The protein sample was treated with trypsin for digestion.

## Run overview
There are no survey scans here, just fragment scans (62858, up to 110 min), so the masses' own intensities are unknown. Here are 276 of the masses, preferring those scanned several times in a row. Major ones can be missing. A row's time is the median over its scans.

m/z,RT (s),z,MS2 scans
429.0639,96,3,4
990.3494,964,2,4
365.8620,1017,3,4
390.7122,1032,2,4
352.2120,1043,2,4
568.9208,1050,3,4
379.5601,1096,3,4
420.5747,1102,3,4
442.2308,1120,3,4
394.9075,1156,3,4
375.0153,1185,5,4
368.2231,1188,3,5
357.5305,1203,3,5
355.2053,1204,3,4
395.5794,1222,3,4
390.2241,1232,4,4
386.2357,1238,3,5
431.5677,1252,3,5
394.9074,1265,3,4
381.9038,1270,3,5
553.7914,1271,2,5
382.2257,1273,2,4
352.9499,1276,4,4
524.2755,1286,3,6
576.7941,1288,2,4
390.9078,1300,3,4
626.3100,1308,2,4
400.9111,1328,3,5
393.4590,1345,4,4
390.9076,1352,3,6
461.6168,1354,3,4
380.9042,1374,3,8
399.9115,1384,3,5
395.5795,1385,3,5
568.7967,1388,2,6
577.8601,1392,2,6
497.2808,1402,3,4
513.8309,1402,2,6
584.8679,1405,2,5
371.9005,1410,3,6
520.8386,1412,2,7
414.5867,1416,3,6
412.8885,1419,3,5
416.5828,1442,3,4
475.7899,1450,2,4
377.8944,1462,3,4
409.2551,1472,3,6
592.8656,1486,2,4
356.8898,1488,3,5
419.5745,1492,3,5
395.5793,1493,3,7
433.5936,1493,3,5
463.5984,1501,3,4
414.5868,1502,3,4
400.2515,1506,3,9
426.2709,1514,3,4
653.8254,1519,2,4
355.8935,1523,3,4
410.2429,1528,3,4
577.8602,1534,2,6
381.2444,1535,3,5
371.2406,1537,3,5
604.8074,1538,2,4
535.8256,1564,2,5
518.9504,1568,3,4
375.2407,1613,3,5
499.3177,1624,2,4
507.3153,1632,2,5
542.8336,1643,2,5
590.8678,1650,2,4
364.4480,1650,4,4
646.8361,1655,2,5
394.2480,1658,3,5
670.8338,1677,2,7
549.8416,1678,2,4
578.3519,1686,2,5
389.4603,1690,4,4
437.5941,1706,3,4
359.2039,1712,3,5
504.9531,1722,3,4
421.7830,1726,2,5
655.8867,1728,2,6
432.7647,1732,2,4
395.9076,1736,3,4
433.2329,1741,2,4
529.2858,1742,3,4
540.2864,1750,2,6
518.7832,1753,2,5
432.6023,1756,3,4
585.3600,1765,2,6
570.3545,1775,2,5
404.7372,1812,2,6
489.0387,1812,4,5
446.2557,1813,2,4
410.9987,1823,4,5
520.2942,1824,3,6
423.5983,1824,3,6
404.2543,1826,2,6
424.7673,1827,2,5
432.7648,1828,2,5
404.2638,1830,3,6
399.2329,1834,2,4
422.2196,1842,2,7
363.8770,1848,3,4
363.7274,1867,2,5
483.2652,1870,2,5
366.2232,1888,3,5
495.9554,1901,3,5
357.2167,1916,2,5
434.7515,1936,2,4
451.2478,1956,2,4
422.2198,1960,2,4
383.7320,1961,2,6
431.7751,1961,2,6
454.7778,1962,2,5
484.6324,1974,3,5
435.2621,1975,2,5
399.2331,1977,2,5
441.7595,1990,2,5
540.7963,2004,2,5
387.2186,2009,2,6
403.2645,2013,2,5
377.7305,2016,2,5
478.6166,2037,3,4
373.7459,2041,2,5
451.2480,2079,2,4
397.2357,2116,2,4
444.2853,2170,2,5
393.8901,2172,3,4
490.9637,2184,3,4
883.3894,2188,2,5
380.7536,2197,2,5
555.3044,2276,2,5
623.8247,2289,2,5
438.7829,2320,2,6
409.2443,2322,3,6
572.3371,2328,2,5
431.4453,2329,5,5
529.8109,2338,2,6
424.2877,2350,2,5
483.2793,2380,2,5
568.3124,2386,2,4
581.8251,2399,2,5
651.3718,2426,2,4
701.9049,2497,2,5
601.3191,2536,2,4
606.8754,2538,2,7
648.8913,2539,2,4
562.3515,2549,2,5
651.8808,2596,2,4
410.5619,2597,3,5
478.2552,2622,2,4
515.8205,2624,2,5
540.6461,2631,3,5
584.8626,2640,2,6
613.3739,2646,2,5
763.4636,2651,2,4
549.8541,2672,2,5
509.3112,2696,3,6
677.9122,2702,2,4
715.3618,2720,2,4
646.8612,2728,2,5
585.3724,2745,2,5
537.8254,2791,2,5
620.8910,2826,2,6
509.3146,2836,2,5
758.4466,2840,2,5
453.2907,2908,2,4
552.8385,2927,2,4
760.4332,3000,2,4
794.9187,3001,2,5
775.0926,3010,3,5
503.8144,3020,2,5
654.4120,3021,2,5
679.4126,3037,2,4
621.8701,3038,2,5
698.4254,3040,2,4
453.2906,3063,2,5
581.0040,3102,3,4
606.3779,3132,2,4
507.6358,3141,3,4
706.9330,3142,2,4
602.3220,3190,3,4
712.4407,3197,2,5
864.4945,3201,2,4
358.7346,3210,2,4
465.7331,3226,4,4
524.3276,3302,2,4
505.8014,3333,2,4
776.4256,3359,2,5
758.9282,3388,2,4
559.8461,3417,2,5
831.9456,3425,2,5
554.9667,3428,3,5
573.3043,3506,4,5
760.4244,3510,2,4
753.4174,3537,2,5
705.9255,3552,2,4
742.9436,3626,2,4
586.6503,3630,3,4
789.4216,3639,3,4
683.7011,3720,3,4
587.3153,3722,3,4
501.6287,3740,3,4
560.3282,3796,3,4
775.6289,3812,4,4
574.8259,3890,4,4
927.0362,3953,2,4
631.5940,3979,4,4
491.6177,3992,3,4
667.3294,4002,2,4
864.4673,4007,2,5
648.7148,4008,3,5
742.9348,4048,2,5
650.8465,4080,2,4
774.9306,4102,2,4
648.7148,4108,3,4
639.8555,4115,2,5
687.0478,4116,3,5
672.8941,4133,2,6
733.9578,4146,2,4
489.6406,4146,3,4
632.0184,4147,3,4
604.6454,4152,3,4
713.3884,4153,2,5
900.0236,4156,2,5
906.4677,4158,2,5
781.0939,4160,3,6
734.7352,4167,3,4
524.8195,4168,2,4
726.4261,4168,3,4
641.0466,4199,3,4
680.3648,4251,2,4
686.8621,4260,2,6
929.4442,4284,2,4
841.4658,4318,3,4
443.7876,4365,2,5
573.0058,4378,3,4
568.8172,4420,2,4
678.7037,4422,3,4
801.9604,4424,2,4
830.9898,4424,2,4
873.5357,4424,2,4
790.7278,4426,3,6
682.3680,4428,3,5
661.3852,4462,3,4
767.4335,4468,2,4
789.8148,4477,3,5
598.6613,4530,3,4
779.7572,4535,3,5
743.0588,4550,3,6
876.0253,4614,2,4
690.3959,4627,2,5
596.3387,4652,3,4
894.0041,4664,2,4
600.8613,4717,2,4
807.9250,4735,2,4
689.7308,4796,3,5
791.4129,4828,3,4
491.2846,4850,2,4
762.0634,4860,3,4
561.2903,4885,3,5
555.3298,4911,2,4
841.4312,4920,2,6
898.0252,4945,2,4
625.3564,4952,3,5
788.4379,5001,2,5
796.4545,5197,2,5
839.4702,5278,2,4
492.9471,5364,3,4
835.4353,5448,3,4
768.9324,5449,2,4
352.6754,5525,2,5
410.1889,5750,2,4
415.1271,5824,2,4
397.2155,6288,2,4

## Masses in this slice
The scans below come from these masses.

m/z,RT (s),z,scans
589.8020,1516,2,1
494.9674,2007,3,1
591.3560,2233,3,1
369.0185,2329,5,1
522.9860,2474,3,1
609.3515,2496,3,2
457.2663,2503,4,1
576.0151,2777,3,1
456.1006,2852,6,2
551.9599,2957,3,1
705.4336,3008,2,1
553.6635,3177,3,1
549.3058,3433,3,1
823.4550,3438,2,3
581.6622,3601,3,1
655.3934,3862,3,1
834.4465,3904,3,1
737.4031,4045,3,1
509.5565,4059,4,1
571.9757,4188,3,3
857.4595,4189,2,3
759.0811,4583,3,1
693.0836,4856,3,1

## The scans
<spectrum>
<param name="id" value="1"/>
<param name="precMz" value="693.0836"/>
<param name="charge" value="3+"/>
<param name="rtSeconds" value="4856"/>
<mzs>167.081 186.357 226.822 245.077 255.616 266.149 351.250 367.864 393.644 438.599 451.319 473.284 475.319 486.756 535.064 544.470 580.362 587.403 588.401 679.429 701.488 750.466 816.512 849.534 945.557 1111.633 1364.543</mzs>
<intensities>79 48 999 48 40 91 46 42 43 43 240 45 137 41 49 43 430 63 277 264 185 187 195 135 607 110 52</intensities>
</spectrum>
What each peak is: 245.077: DE internal, 451.319: y1, 475.319: b2, 580.362: y2, 588.401: b3, 679.429: y3, 701.488: b4, 750.466: y4, 816.512: b5, 849.534: y5, 945.557: b6, 1111.633: b8-18
Top candidate: [TMTpro]-GIILDEPSVVAVQ[Deamidated]K[TMTpro] (99%)

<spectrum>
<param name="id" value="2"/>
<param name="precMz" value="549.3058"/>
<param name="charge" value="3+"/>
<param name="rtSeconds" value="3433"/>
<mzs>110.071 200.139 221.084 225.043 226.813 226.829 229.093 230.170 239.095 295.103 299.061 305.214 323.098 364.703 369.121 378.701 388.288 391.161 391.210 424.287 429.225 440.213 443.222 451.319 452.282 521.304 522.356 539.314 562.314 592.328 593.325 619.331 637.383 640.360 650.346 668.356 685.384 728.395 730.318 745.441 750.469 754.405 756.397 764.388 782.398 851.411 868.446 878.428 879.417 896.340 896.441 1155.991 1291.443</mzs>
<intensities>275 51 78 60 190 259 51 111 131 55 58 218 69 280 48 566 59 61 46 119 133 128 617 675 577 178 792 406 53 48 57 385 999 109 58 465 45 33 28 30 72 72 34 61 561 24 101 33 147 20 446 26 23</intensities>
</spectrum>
What each peak is: 229.093: NN internal, 305.214: whole tag, 424.287: a1, 451.319: y1, 452.282: b1, 521.304: b2-18, 522.356: y2, 539.314: b2, 637.383: y3, 640.360: a3, 650.346: b3-18, 668.356: b3, 750.469: y4, 754.405: a4, 764.388: b4-18, 782.398: b4, 868.446: a5, 878.428: b5-18, 879.417: b5-17, 896.441: b5
Top candidate: [TMTpro]-FSENNLDAK[TMTpro] (99%)

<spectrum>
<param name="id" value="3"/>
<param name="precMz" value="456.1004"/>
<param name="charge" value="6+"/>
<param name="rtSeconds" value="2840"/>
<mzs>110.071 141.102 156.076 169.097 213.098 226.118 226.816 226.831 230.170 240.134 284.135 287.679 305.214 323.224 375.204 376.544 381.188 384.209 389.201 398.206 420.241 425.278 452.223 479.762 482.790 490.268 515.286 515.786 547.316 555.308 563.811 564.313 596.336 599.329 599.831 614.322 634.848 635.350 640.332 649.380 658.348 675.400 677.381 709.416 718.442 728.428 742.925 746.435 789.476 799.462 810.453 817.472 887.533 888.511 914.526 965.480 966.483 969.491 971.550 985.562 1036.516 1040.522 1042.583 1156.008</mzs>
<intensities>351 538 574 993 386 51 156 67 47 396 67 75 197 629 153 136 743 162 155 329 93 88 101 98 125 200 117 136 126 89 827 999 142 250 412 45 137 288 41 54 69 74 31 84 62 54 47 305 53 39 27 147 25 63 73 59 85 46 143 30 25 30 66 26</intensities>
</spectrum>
What each peak is: 110.071: immonium H, 305.214: whole tag, 389.201: b4-18^2, 398.206: b4^2, 420.241: b1, 425.278: y4^2, 482.790: y5^2, 490.268: b6^2, 547.316: y6^2, 640.332: b3-18, 658.348: b3
Top candidate: [TMTpro]-DHTHLALNK[TMTpro]EDEK[TMTpro]IR (90%)

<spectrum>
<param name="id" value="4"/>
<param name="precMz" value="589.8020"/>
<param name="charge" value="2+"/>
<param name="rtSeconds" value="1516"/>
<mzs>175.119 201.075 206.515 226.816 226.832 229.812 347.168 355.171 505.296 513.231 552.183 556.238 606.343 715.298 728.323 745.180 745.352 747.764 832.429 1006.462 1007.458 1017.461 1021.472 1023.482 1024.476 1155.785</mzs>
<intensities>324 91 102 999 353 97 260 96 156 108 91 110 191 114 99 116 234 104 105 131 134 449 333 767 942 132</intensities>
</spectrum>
What each peak is: 175.119: y1, 347.168: y3, 505.296: b2, 556.238: y5-17, 606.343: b3, 728.323: y7-17, 745.352: y7
Top candidate: [TMTpro]-EATPEGDR (98%)

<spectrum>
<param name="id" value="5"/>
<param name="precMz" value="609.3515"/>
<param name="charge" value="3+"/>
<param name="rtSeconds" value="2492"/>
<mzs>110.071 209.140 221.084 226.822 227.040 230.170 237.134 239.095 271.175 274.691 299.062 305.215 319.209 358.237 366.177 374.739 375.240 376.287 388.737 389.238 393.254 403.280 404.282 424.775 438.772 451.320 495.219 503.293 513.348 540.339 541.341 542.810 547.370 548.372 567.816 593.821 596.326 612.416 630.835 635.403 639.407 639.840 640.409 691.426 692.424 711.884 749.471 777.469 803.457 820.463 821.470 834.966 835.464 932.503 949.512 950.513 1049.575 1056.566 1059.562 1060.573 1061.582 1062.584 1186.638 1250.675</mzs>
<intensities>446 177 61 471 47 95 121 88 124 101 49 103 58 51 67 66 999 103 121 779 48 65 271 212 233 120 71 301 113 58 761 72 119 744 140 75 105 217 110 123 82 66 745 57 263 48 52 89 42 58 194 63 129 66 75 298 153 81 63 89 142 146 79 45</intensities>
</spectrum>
What each peak is: 110.071: immonium H, 209.140: HV-28 internal, 237.134: HV internal, 271.175: b2^2, 274.691: y2^2, 305.215: whole tag, 366.177: HVE internal, 376.287: a1, 389.238: b4^2, 404.282: b1, 438.772: b5^2, 451.320: y1, 495.219: HVEE internal, 503.293: b6^2, 513.348: a2, 541.341: b2, 548.372: y2, 567.816: b7^2, 593.821: y8^2, 596.326: b8^2, 612.416: a3, 630.835: b9-18^2, 635.403: y3, 639.840: b9^2, 640.409: b3, 692.424: y4, 711.884: y10^2, 749.471: a4, 777.469: b4, 803.457: y5-18, 821.470: y5, 932.503: y6-18, 950.513: y6, 1049.575: y7, 1186.638: y8
Top candidate: [TMTpro]-VHVHVEEGSPK[TMTpro] (99%)

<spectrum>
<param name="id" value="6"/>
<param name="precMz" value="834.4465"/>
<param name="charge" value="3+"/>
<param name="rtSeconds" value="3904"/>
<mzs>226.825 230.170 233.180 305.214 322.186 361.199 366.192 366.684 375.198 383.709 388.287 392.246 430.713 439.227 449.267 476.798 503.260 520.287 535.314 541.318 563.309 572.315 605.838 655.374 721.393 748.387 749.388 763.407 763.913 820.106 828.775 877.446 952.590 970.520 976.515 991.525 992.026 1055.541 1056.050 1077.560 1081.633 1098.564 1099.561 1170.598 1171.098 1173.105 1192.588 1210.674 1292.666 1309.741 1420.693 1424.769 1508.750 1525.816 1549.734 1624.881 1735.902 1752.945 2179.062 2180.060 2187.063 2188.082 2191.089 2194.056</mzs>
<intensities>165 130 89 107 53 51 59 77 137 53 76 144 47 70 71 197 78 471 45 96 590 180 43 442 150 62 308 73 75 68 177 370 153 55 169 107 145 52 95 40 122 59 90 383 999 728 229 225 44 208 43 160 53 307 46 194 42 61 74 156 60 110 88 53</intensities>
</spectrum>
What each peak is: 305.214: whole tag, 322.186: y2, 392.246: b1, 449.267: b2, 476.798: y5^2, 503.260: y4-17, 520.287: y4, 535.314: a3, 541.318: y6^2, 563.309: b3, 605.838: y7^2, 655.374: y8^2, 721.393: a4, 749.388: b4, 763.407: y10^2, 763.913: y10^2 isotope, 828.775: p-17^3, 877.446: b5, 952.590: y5, 976.515: b6, 991.525: b12^2, 992.026: b12^2 isotope, 1055.541: y15^2, 1056.050: y15^2 isotope, 1077.560: b7, 1081.633: y6, 1192.588: b8, 1210.674: y7, 1309.741: y8, 1420.693: b10, 1424.769: y9, 1525.816: y10, 1549.734: b11, 1624.881: y11, 1735.902: y12-17, 1752.945: y12
Top candidate: [TMTpro]-SGNWQVTDVEEK[TMTpro]PTFR (99%)

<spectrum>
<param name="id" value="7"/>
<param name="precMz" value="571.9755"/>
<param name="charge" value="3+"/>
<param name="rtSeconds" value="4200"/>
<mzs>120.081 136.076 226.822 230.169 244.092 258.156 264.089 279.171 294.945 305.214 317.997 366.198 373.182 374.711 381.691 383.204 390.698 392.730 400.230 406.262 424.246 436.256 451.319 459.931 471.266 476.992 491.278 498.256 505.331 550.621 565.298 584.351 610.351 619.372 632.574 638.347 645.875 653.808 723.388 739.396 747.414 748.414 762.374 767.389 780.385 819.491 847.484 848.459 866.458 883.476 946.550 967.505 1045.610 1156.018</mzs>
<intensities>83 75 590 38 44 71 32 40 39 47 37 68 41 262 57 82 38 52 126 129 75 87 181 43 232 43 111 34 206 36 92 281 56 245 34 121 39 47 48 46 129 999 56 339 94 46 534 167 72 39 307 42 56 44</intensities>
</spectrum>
What each peak is: 120.081: immonium F, 136.076: immonium Y, 305.214: whole tag, 383.204: y3-17, 400.230: y3, 406.262: a1, 471.266: y4, 491.278: b2, 584.351: y5, 610.351: a3, 638.347: b3, 739.396: a4, 747.414: y6, 767.389: b4, 848.459: y7, 866.458: b5, 967.505: b6
Top candidate: [TMTpro]-EGFEVTYLAPQR (99%)

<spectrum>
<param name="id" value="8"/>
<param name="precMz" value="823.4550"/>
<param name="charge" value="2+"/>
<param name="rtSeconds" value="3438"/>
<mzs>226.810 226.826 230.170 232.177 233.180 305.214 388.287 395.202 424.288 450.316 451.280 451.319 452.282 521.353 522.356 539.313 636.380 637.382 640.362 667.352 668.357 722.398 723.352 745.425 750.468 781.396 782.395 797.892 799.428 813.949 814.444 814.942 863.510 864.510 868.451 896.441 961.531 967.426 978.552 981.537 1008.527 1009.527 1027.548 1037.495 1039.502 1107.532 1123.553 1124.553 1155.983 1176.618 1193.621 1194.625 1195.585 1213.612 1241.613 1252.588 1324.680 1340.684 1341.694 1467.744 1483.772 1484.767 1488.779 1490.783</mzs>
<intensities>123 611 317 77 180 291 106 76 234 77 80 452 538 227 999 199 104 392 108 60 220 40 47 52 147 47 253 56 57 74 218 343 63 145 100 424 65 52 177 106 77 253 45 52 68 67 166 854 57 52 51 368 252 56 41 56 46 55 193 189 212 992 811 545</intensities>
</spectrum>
The same neutral mass as scan 2, in a different charge state and at about the same time. Shared peaks include scan 2's b2, b3, b4, b5, y1, y2, y3 and y4.
What each peak is: 305.214: whole tag, 424.288: a1, 451.319: y1, 452.282: b1, 522.356: y2, 539.313: b2, 637.382: y3, 640.362: a3, 668.357: b3, 750.468: y4, 782.395: b4, 814.444: p-18^2, 814.942: p-17^2, 864.510: y5, 868.451: a5, 896.441: b5, 961.531: y6-17, 978.552: y6, 981.537: a6, 1009.527: b6, 1107.532: b7-17, 1124.553: b7, 1176.618: y8-18, 1194.625: y8, 1195.585: b8
Top candidate: [TMTpro]-FSENNLDAK[TMTpro] (99%)

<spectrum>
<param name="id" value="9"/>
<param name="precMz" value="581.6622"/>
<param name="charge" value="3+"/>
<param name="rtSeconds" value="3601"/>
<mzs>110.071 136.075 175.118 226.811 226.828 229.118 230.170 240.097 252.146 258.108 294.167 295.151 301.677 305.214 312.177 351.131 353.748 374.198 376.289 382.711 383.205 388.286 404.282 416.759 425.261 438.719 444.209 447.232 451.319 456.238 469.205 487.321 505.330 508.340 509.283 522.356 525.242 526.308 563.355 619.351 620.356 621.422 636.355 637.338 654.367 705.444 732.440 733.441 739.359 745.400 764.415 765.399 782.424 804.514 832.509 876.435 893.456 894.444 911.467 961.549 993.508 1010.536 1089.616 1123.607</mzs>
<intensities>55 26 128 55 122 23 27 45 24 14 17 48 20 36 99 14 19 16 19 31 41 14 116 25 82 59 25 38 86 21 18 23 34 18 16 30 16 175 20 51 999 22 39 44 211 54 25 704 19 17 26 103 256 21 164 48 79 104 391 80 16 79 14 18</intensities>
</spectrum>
What each peak is: 110.071: immonium H, 175.118: y1, 229.118: DL internal, 240.097: EQ-18 internal, 258.108: EQ internal, 294.167: y2-18, 295.151: y2-17, 305.214: whole tag, 312.177: y2, 376.289: a1, 382.711: y6-18^2, 383.205: y6-17^2, 404.282: b1, 425.261: y3, 447.232: y7-18^2, 456.238: y7^2, 487.321: b2-18, 505.330: b2, 509.283: y4-17, 526.308: y4, 620.356: b3, 636.355: y5-18, 637.338: y5-17, 654.367: y5, 705.444: a4, 733.441: b4, 764.415: y6-18, 765.399: y6-17, 782.424: y6, 804.514: a5, 832.509: b5, 893.456: y7-18, 894.444: y7-17, 911.467: y7, 961.549: b6, 993.508: y8-17, 1010.536: y8, 1089.616: b7
Top candidate: [TMTpro]-VTDLVEQQTLHR (99%)

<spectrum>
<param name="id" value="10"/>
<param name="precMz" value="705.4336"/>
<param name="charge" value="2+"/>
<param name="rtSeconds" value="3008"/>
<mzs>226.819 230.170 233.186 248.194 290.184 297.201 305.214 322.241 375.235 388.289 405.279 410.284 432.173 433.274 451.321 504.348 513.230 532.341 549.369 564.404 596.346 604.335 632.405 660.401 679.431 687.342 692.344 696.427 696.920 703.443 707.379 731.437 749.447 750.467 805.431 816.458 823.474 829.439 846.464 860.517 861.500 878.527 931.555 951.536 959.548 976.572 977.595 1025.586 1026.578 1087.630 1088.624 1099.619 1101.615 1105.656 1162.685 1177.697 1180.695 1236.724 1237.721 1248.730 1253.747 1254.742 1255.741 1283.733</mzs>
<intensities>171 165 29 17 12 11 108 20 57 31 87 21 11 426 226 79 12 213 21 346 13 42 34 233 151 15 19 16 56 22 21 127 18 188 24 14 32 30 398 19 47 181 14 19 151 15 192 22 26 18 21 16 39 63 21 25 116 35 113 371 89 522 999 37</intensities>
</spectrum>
What each peak is: 305.214: whole tag, 405.279: a1, 433.274: b1, 451.321: y1, 504.348: a2, 532.341: b2, 564.404: y2, 632.405: a3, 660.401: b3, 679.431: y3, 696.427: p-18^2, 696.920: p-17^2, 703.443: a4, 731.437: b4, 750.467: y4, 829.439: b5-17, 846.464: b5, 860.517: y5-18, 861.500: y5-17, 878.527: y5, 931.555: a6, 959.548: b6, 977.595: y6
Top candidate: [TMTpro]-QVQADLK[TMTpro] (99%)

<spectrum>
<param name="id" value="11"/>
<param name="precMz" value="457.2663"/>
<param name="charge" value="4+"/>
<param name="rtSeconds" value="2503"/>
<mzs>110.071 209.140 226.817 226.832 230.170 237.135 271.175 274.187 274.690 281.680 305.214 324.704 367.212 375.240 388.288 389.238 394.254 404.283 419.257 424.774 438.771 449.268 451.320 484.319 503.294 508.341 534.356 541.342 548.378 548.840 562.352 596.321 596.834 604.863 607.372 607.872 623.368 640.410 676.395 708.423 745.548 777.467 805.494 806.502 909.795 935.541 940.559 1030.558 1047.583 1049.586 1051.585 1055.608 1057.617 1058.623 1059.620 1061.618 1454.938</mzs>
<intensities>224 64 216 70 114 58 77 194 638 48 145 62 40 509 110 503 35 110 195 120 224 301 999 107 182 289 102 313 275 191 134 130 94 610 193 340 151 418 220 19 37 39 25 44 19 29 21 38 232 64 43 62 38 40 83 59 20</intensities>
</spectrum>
The same neutral mass as scan 5, at another charge and at about the same time. The peaks in common include that scan's b4^2, b5^2, b6^2, b8^2, y1, y2, y2^2 and y7.
What each peak is: 110.071: immonium H, 209.140: HV-28 internal, 237.135: HV internal, 271.175: b2^2, 274.690: y2^2, 305.214: whole tag, 389.238: b4^2, 404.283: b1, 438.771: b5^2, 451.320: y1, 503.294: b6^2, 541.342: b2, 548.378: y2, 596.321: b8^2, 640.410: b3, 777.467: b4, 1049.586: y7
Top candidate: [TMTpro]-VHVHVEEGSPK[TMTpro] (99%)

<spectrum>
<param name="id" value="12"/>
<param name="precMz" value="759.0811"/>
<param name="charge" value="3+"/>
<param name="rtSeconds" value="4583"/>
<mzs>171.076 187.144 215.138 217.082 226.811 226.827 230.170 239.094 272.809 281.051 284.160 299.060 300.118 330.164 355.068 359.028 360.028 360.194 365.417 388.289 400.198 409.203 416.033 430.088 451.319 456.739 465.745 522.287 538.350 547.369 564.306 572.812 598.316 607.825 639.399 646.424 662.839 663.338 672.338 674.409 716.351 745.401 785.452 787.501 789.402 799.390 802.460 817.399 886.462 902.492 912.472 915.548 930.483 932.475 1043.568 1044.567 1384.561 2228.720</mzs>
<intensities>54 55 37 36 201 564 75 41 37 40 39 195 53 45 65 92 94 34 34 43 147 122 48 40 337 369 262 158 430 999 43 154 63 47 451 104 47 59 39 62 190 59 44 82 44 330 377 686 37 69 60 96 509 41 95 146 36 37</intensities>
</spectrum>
What each peak is: none
Top candidate: not identified

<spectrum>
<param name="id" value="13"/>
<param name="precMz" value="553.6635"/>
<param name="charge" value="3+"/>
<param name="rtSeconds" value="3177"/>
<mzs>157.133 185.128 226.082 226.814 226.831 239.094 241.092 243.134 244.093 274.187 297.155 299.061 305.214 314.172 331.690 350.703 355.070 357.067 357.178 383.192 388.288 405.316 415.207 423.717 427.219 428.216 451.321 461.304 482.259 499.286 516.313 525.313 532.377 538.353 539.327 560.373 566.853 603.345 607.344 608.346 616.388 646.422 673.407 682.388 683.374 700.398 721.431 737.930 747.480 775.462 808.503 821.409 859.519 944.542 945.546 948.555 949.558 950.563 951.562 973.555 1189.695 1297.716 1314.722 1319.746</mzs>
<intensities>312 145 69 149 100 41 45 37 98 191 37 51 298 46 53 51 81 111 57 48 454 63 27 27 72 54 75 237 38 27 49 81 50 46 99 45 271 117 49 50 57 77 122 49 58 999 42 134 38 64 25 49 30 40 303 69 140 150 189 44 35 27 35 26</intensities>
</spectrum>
What each peak is: 157.133: a2, 185.128: b2, 274.187: y2, 305.214: whole tag, 314.172: b3, 350.703: y6^2, 357.178: LEN internal, 427.219: PSIE internal, 428.216: b4, 499.286: y4-17, 516.313: y4, 566.853: y7^2, 603.345: y5, 616.388: y8^2, 646.422: NVK[TMTpro] internal, 673.407: y9^2, 682.388: y6-18, 683.374: y6-17, 700.398: y6, 737.930: y10^2, 775.462: ENVK[TMTpro] internal
Top candidate: ALENVK[TMTpro]PSIEVR (99%)

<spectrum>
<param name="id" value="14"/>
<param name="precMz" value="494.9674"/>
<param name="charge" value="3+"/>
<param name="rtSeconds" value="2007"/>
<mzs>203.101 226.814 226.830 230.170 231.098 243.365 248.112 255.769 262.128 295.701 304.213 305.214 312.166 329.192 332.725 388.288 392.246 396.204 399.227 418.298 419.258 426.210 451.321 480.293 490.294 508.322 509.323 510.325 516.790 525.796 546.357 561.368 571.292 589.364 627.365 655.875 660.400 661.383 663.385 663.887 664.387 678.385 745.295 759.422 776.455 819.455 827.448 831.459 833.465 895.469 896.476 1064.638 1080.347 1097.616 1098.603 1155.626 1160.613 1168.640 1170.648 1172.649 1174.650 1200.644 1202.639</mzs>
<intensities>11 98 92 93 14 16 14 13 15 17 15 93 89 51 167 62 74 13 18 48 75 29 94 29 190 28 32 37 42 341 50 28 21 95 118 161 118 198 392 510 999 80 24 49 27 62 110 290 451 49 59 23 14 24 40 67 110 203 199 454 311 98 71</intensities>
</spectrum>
What each peak is: 295.701: y2-17^2, 304.213: y2^2, 305.214: whole tag, 332.725: y3^2, 419.258: b1, 451.321: y1, 490.294: b2, 516.790: b7^2, 561.368: a3, 589.364: b3, 776.455: y4-17, 819.455: b5, 1064.638: y7
Top candidate: [TMTpro]-NAVTEGRK[TMTpro] (90%)

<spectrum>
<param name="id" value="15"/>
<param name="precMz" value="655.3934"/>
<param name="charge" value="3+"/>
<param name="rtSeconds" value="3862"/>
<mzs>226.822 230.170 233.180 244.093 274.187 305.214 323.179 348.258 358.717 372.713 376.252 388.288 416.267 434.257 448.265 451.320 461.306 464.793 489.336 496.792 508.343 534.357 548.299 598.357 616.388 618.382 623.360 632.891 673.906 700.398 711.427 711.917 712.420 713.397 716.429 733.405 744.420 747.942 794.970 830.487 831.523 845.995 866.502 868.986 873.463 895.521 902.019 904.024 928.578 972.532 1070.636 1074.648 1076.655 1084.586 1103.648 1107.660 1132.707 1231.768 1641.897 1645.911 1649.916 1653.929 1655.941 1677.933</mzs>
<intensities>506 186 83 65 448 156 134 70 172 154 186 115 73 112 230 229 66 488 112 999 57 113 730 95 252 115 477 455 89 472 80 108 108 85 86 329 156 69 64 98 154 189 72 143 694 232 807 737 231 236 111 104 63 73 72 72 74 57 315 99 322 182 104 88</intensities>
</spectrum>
Relative to scan 13, the neutral mass is about 305.19 Da heavier. The peaks in common include scan 13's y2, y6 and y8^2. Shifted by that mass: scan 13's b4 to 733.405.
What each peak is: 274.187: y2, 305.214: whole tag, 348.258: a1, 376.252: b1, 489.336: b2, 616.388: y8^2, 618.382: b3, 632.891: b6^2, 673.906: y9^2, 700.398: y6, 716.429: b8-17^2, 733.405: b4, 794.970: y11^2, 845.995: b10^2, 895.521: b11^2, 1132.707: y7, 1231.768: y8
Top candidate: [TMTpro]-ALEN[Deamidated]VK[TMTpro]PSIEVR (99%)

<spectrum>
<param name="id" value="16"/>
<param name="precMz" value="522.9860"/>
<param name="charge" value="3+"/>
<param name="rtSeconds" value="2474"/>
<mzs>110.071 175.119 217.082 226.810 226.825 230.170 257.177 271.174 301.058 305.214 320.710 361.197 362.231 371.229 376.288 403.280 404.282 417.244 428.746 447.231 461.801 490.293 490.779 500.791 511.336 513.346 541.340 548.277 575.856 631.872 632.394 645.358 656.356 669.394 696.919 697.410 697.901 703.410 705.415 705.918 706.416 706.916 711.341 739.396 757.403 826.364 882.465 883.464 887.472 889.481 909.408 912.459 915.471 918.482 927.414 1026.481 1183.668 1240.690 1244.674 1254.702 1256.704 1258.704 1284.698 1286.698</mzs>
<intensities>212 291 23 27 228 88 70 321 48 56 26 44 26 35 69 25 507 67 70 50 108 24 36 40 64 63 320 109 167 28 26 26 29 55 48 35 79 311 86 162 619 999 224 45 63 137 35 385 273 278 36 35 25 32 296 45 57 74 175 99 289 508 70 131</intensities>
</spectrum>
What each peak is: 175.119: y1, 305.214: whole tag, 362.231: b1, 417.244: y3, 461.801: b3^2, 490.293: b2, 511.336: b4^2, 575.856: b5^2, 632.394: b6^2, 645.358: y5, 696.919: b7^2
Top candidate: [TMTpro]-GQK[TMTpro]VEIER (90%)
Probably mixed in: [TMTpro]-VHVTDYTNASR/3 at m/z 522.94, with 447.231: y4, 541.340: b2, 548.277: y5, 711.341: y6, 826.364: y7, 927.414: y8, 1026.481: y9

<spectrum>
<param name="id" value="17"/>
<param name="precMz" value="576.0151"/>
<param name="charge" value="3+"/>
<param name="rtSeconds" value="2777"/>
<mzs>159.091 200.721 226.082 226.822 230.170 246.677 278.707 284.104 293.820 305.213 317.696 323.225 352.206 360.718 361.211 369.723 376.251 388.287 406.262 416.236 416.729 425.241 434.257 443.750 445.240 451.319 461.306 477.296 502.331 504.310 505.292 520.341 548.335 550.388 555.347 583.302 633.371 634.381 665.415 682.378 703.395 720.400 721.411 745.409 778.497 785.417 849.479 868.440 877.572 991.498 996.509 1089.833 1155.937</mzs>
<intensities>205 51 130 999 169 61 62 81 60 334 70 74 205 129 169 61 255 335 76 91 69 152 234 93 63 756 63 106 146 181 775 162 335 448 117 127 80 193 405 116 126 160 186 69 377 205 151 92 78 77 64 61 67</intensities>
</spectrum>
What each peak is: 305.213: whole tag, 317.696: b3^2, 352.206: b4-18^2, 361.211: b4^2, 416.236: b5-18^2, 416.729: b5-17^2, 425.241: b5^2, 451.319: y1, 502.331: b2-18, 520.341: b2, 550.388: y2, 634.381: b3, 665.415: y3, 721.411: b4, 778.497: y4, 849.479: b5, 877.572: y5
Top candidate: K[TMTpro]SNSQVIDVK[TMTpro] (90%) / [TMTpro]-KSNSQVIDVK[TMTpro] (5%)
The doubt is over which residue is modified.

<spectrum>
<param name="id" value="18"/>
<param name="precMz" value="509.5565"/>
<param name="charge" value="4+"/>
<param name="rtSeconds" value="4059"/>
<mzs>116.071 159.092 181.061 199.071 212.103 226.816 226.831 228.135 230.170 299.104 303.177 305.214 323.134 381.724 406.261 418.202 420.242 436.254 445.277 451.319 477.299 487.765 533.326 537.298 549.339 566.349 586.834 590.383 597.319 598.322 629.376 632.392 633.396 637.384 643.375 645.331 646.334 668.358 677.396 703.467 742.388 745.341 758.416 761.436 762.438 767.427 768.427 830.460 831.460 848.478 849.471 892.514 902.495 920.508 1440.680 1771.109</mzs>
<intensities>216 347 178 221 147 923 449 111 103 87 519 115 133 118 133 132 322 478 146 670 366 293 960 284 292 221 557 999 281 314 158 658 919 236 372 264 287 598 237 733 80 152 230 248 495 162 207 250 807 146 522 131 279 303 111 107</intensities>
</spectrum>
What each peak is: 305.214: whole tag, 381.724: b4^2, 451.319: y1, 487.765: b6^2, 537.298: b7^2, 566.349: y2, 586.834: b8^2, 637.384: y3, 643.375: b9^2, 762.438: b4
Top candidate: [TMTpro]-VSRDPDVVLLADK[TMTpro] (99%)

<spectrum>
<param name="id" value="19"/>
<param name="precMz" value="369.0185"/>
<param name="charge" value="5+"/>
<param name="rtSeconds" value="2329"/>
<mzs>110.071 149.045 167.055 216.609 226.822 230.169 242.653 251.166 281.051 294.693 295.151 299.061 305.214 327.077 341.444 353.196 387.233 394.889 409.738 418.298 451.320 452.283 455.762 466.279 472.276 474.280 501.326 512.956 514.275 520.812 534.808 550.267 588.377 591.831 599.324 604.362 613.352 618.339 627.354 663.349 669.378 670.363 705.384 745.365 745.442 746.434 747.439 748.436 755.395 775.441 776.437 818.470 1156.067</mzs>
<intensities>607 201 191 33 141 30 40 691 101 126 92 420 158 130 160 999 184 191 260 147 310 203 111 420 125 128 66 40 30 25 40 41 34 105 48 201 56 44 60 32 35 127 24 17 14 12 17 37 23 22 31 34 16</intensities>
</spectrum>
What each peak is: 110.071: immonium H, 294.693: y2^2, 305.214: whole tag, 353.196: b3^2, 387.233: y5^2, 394.889: b8^3, 409.738: b4^2, 451.320: y1, 455.762: y6^2, 466.279: b5^2, 534.808: b6^2, 588.377: y2, 591.831: b8^2, 618.339: b9-18^2, 627.354: b9^2, 705.384: b3, 818.470: b4
Top candidate: [TMTpro]-REDLLHGGAHK[TMTpro] (99%)

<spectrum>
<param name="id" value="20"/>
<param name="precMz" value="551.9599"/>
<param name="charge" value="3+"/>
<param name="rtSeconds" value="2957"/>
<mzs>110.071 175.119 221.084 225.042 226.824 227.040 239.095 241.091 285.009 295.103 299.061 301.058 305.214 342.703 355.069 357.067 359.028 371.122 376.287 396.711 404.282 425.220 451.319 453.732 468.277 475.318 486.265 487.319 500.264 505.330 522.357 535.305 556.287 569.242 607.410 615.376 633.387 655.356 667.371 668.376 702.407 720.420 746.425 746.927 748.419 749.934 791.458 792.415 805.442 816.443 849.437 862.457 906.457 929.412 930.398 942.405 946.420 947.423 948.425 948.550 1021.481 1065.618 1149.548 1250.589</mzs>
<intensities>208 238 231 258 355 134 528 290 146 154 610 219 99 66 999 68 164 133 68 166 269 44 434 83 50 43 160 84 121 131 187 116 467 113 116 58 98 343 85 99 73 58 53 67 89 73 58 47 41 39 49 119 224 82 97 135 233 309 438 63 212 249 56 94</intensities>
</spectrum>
What each peak is: 110.071: immonium H, 175.119: y1, 305.214: whole tag, 376.287: a1, 396.711: y6^2, 404.282: b1, 425.220: y7^2, 453.732: y8^2, 487.319: b2-18, 500.264: b7^2, 505.330: b2, 556.287: y4, 615.376: b3-18, 633.387: b3, 655.356: y5, 720.420: a4, 748.419: b4, 792.415: y6, 805.442: b5, 849.437: y7, 862.457: b6, 906.457: y8, 1021.481: y9, 1149.548: y10, 1250.589: y11
Top candidate: [TMTpro]-VTQN[Deamidated]GGHVYFAR (99%)

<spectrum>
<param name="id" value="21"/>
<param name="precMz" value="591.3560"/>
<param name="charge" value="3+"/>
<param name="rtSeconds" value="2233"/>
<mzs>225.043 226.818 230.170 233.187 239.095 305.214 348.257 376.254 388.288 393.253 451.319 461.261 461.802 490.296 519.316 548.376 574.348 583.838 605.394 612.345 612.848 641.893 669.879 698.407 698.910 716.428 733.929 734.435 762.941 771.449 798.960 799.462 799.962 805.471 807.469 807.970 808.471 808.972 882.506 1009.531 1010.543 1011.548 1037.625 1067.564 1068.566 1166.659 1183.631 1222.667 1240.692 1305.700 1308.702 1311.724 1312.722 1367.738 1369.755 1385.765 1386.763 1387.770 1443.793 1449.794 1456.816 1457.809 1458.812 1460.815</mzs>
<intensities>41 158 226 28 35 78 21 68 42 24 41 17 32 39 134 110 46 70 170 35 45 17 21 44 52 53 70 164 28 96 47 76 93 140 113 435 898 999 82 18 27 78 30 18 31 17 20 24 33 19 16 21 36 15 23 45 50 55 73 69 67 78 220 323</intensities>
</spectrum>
What each peak is: 305.214: whole tag, 348.257: a1, 376.254: b1, 451.319: y1, 461.802: b3^2, 490.296: b2, 519.316: b4^2, 548.376: y2, 583.838: b5^2, 605.394: y3, 612.345: b6^2, 612.848: b6^2 isotope, 698.407: y7^2, 698.910: y7^2 isotope, 716.428: y4-18, 734.435: y4, 1037.625: b4, 1166.659: b5
Top candidate: [TMTpro]-ANK[TMTpro]DEGPK[TMTpro] at M+1 (99%)

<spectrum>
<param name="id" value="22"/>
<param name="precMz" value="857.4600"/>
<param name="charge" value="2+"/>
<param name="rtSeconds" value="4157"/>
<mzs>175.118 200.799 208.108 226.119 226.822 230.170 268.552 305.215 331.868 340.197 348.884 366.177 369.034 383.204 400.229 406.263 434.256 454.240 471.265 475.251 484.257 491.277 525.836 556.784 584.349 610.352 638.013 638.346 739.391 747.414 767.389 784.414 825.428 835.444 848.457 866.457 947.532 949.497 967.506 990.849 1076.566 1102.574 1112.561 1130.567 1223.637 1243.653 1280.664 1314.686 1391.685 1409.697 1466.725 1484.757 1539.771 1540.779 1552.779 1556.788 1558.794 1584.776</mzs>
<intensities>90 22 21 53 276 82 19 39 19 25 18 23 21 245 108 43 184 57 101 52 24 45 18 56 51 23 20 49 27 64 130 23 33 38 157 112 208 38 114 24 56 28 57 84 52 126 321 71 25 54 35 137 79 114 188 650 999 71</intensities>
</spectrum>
The same neutral mass as scan 7, at another charge. Shared peaks include that scan's b4, b5, b6, y3, y4, y5, y6 and y7.
What each peak is: 175.118: y1, 226.119: PQ internal, 305.215: whole tag, 383.204: y3-17, 400.229: y3, 406.263: a1, 434.256: b1, 454.240: y4-17, 471.265: y4, 491.277: b2, 584.349: y5, 610.352: a3, 638.346: b3, 739.391: a4, 747.414: y6, 767.389: b4, 848.457: y7, 866.457: b5, 947.532: y8, 949.497: b6-18, 967.506: b6, 1076.566: y9, 1102.574: a7, 1112.561: b7-18, 1130.567: b7, 1223.637: y10, 1243.653: b8, 1280.664: y11, 1314.686: b9
Top candidate: [TMTpro]-EGFEVTYLAPQR (99%)

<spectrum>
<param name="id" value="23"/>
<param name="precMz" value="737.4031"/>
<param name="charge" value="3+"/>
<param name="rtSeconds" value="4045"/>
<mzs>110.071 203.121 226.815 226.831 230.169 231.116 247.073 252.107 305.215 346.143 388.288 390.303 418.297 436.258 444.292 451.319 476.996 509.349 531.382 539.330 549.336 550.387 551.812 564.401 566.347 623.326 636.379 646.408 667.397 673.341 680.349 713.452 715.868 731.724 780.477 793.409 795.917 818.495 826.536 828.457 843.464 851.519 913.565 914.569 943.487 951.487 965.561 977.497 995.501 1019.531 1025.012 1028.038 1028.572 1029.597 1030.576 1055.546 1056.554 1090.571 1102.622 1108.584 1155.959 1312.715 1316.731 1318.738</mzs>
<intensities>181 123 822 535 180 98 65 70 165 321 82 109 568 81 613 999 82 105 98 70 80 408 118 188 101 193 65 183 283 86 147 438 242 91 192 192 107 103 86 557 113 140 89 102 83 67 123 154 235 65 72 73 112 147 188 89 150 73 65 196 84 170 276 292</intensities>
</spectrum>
What each peak is: 110.071: immonium H, 305.215: whole tag, 436.258: b1, 451.319: y1, 549.336: b2, 551.812: y7^2, 566.347: y2, 623.326: b8^2, 667.397: y3, 680.349: b9^2, 715.868: b10^2, 731.724: p-17^3, 780.477: y4, 793.409: b4, 851.519: y5, 965.561: y6, 977.497: b6-18, 995.501: b6, 1090.571: b7-18, 1102.622: y7, 1108.584: b7, 1316.731: y9
Top candidate: [TMTpro]-MLEDTTIHNAITDK[TMTpro] (99%)

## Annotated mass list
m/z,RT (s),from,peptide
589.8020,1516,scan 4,[TMTpro]-EATPEGDR
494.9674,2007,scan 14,[TMTpro]-NAVTEGRK[TMTpro]
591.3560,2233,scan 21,[TMTpro]-ANK[TMTpro]DEGPK[TMTpro] at M+1
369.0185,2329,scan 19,[TMTpro]-REDLLHGGAHK[TMTpro]
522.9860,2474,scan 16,[TMTpro]-GQK[TMTpro]VEIER
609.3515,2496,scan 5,[TMTpro]-VHVHVEEGSPK[TMTpro]
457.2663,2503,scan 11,[TMTpro]-VHVHVEEGSPK[TMTpro]
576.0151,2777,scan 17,K[TMTpro]SNSQVIDVK[TMTpro] (site uncertain)
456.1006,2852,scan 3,[TMTpro]-DHTHLALNK[TMTpro]EDEK[TMTpro]IR
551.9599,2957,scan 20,[TMTpro]-VTQN[Deamidated]GGHVYFAR
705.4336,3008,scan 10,[TMTpro]-QVQADLK[TMTpro]
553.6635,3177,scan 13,ALENVK[TMTpro]PSIEVR
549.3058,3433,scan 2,[TMTpro]-FSENNLDAK[TMTpro]
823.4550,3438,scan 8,[TMTpro]-FSENNLDAK[TMTpro]
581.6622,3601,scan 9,[TMTpro]-VTDLVEQQTLHR
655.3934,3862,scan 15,[TMTpro]-ALEN[Deamidated]VK[TMTpro]PSIEVR
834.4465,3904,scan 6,[TMTpro]-SGNWQVTDVEEK[TMTpro]PTFR
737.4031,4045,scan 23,[TMTpro]-MLEDTTIHNAITDK[TMTpro]
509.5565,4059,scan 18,[TMTpro]-VSRDPDVVLLADK[TMTpro]
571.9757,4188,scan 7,[TMTpro]-EGFEVTYLAPQR
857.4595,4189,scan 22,[TMTpro]-EGFEVTYLAPQR
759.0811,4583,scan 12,unassigned
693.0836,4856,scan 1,[TMTpro]-GIILDEPSVVAVQ[Deamidated]K[TMTpro]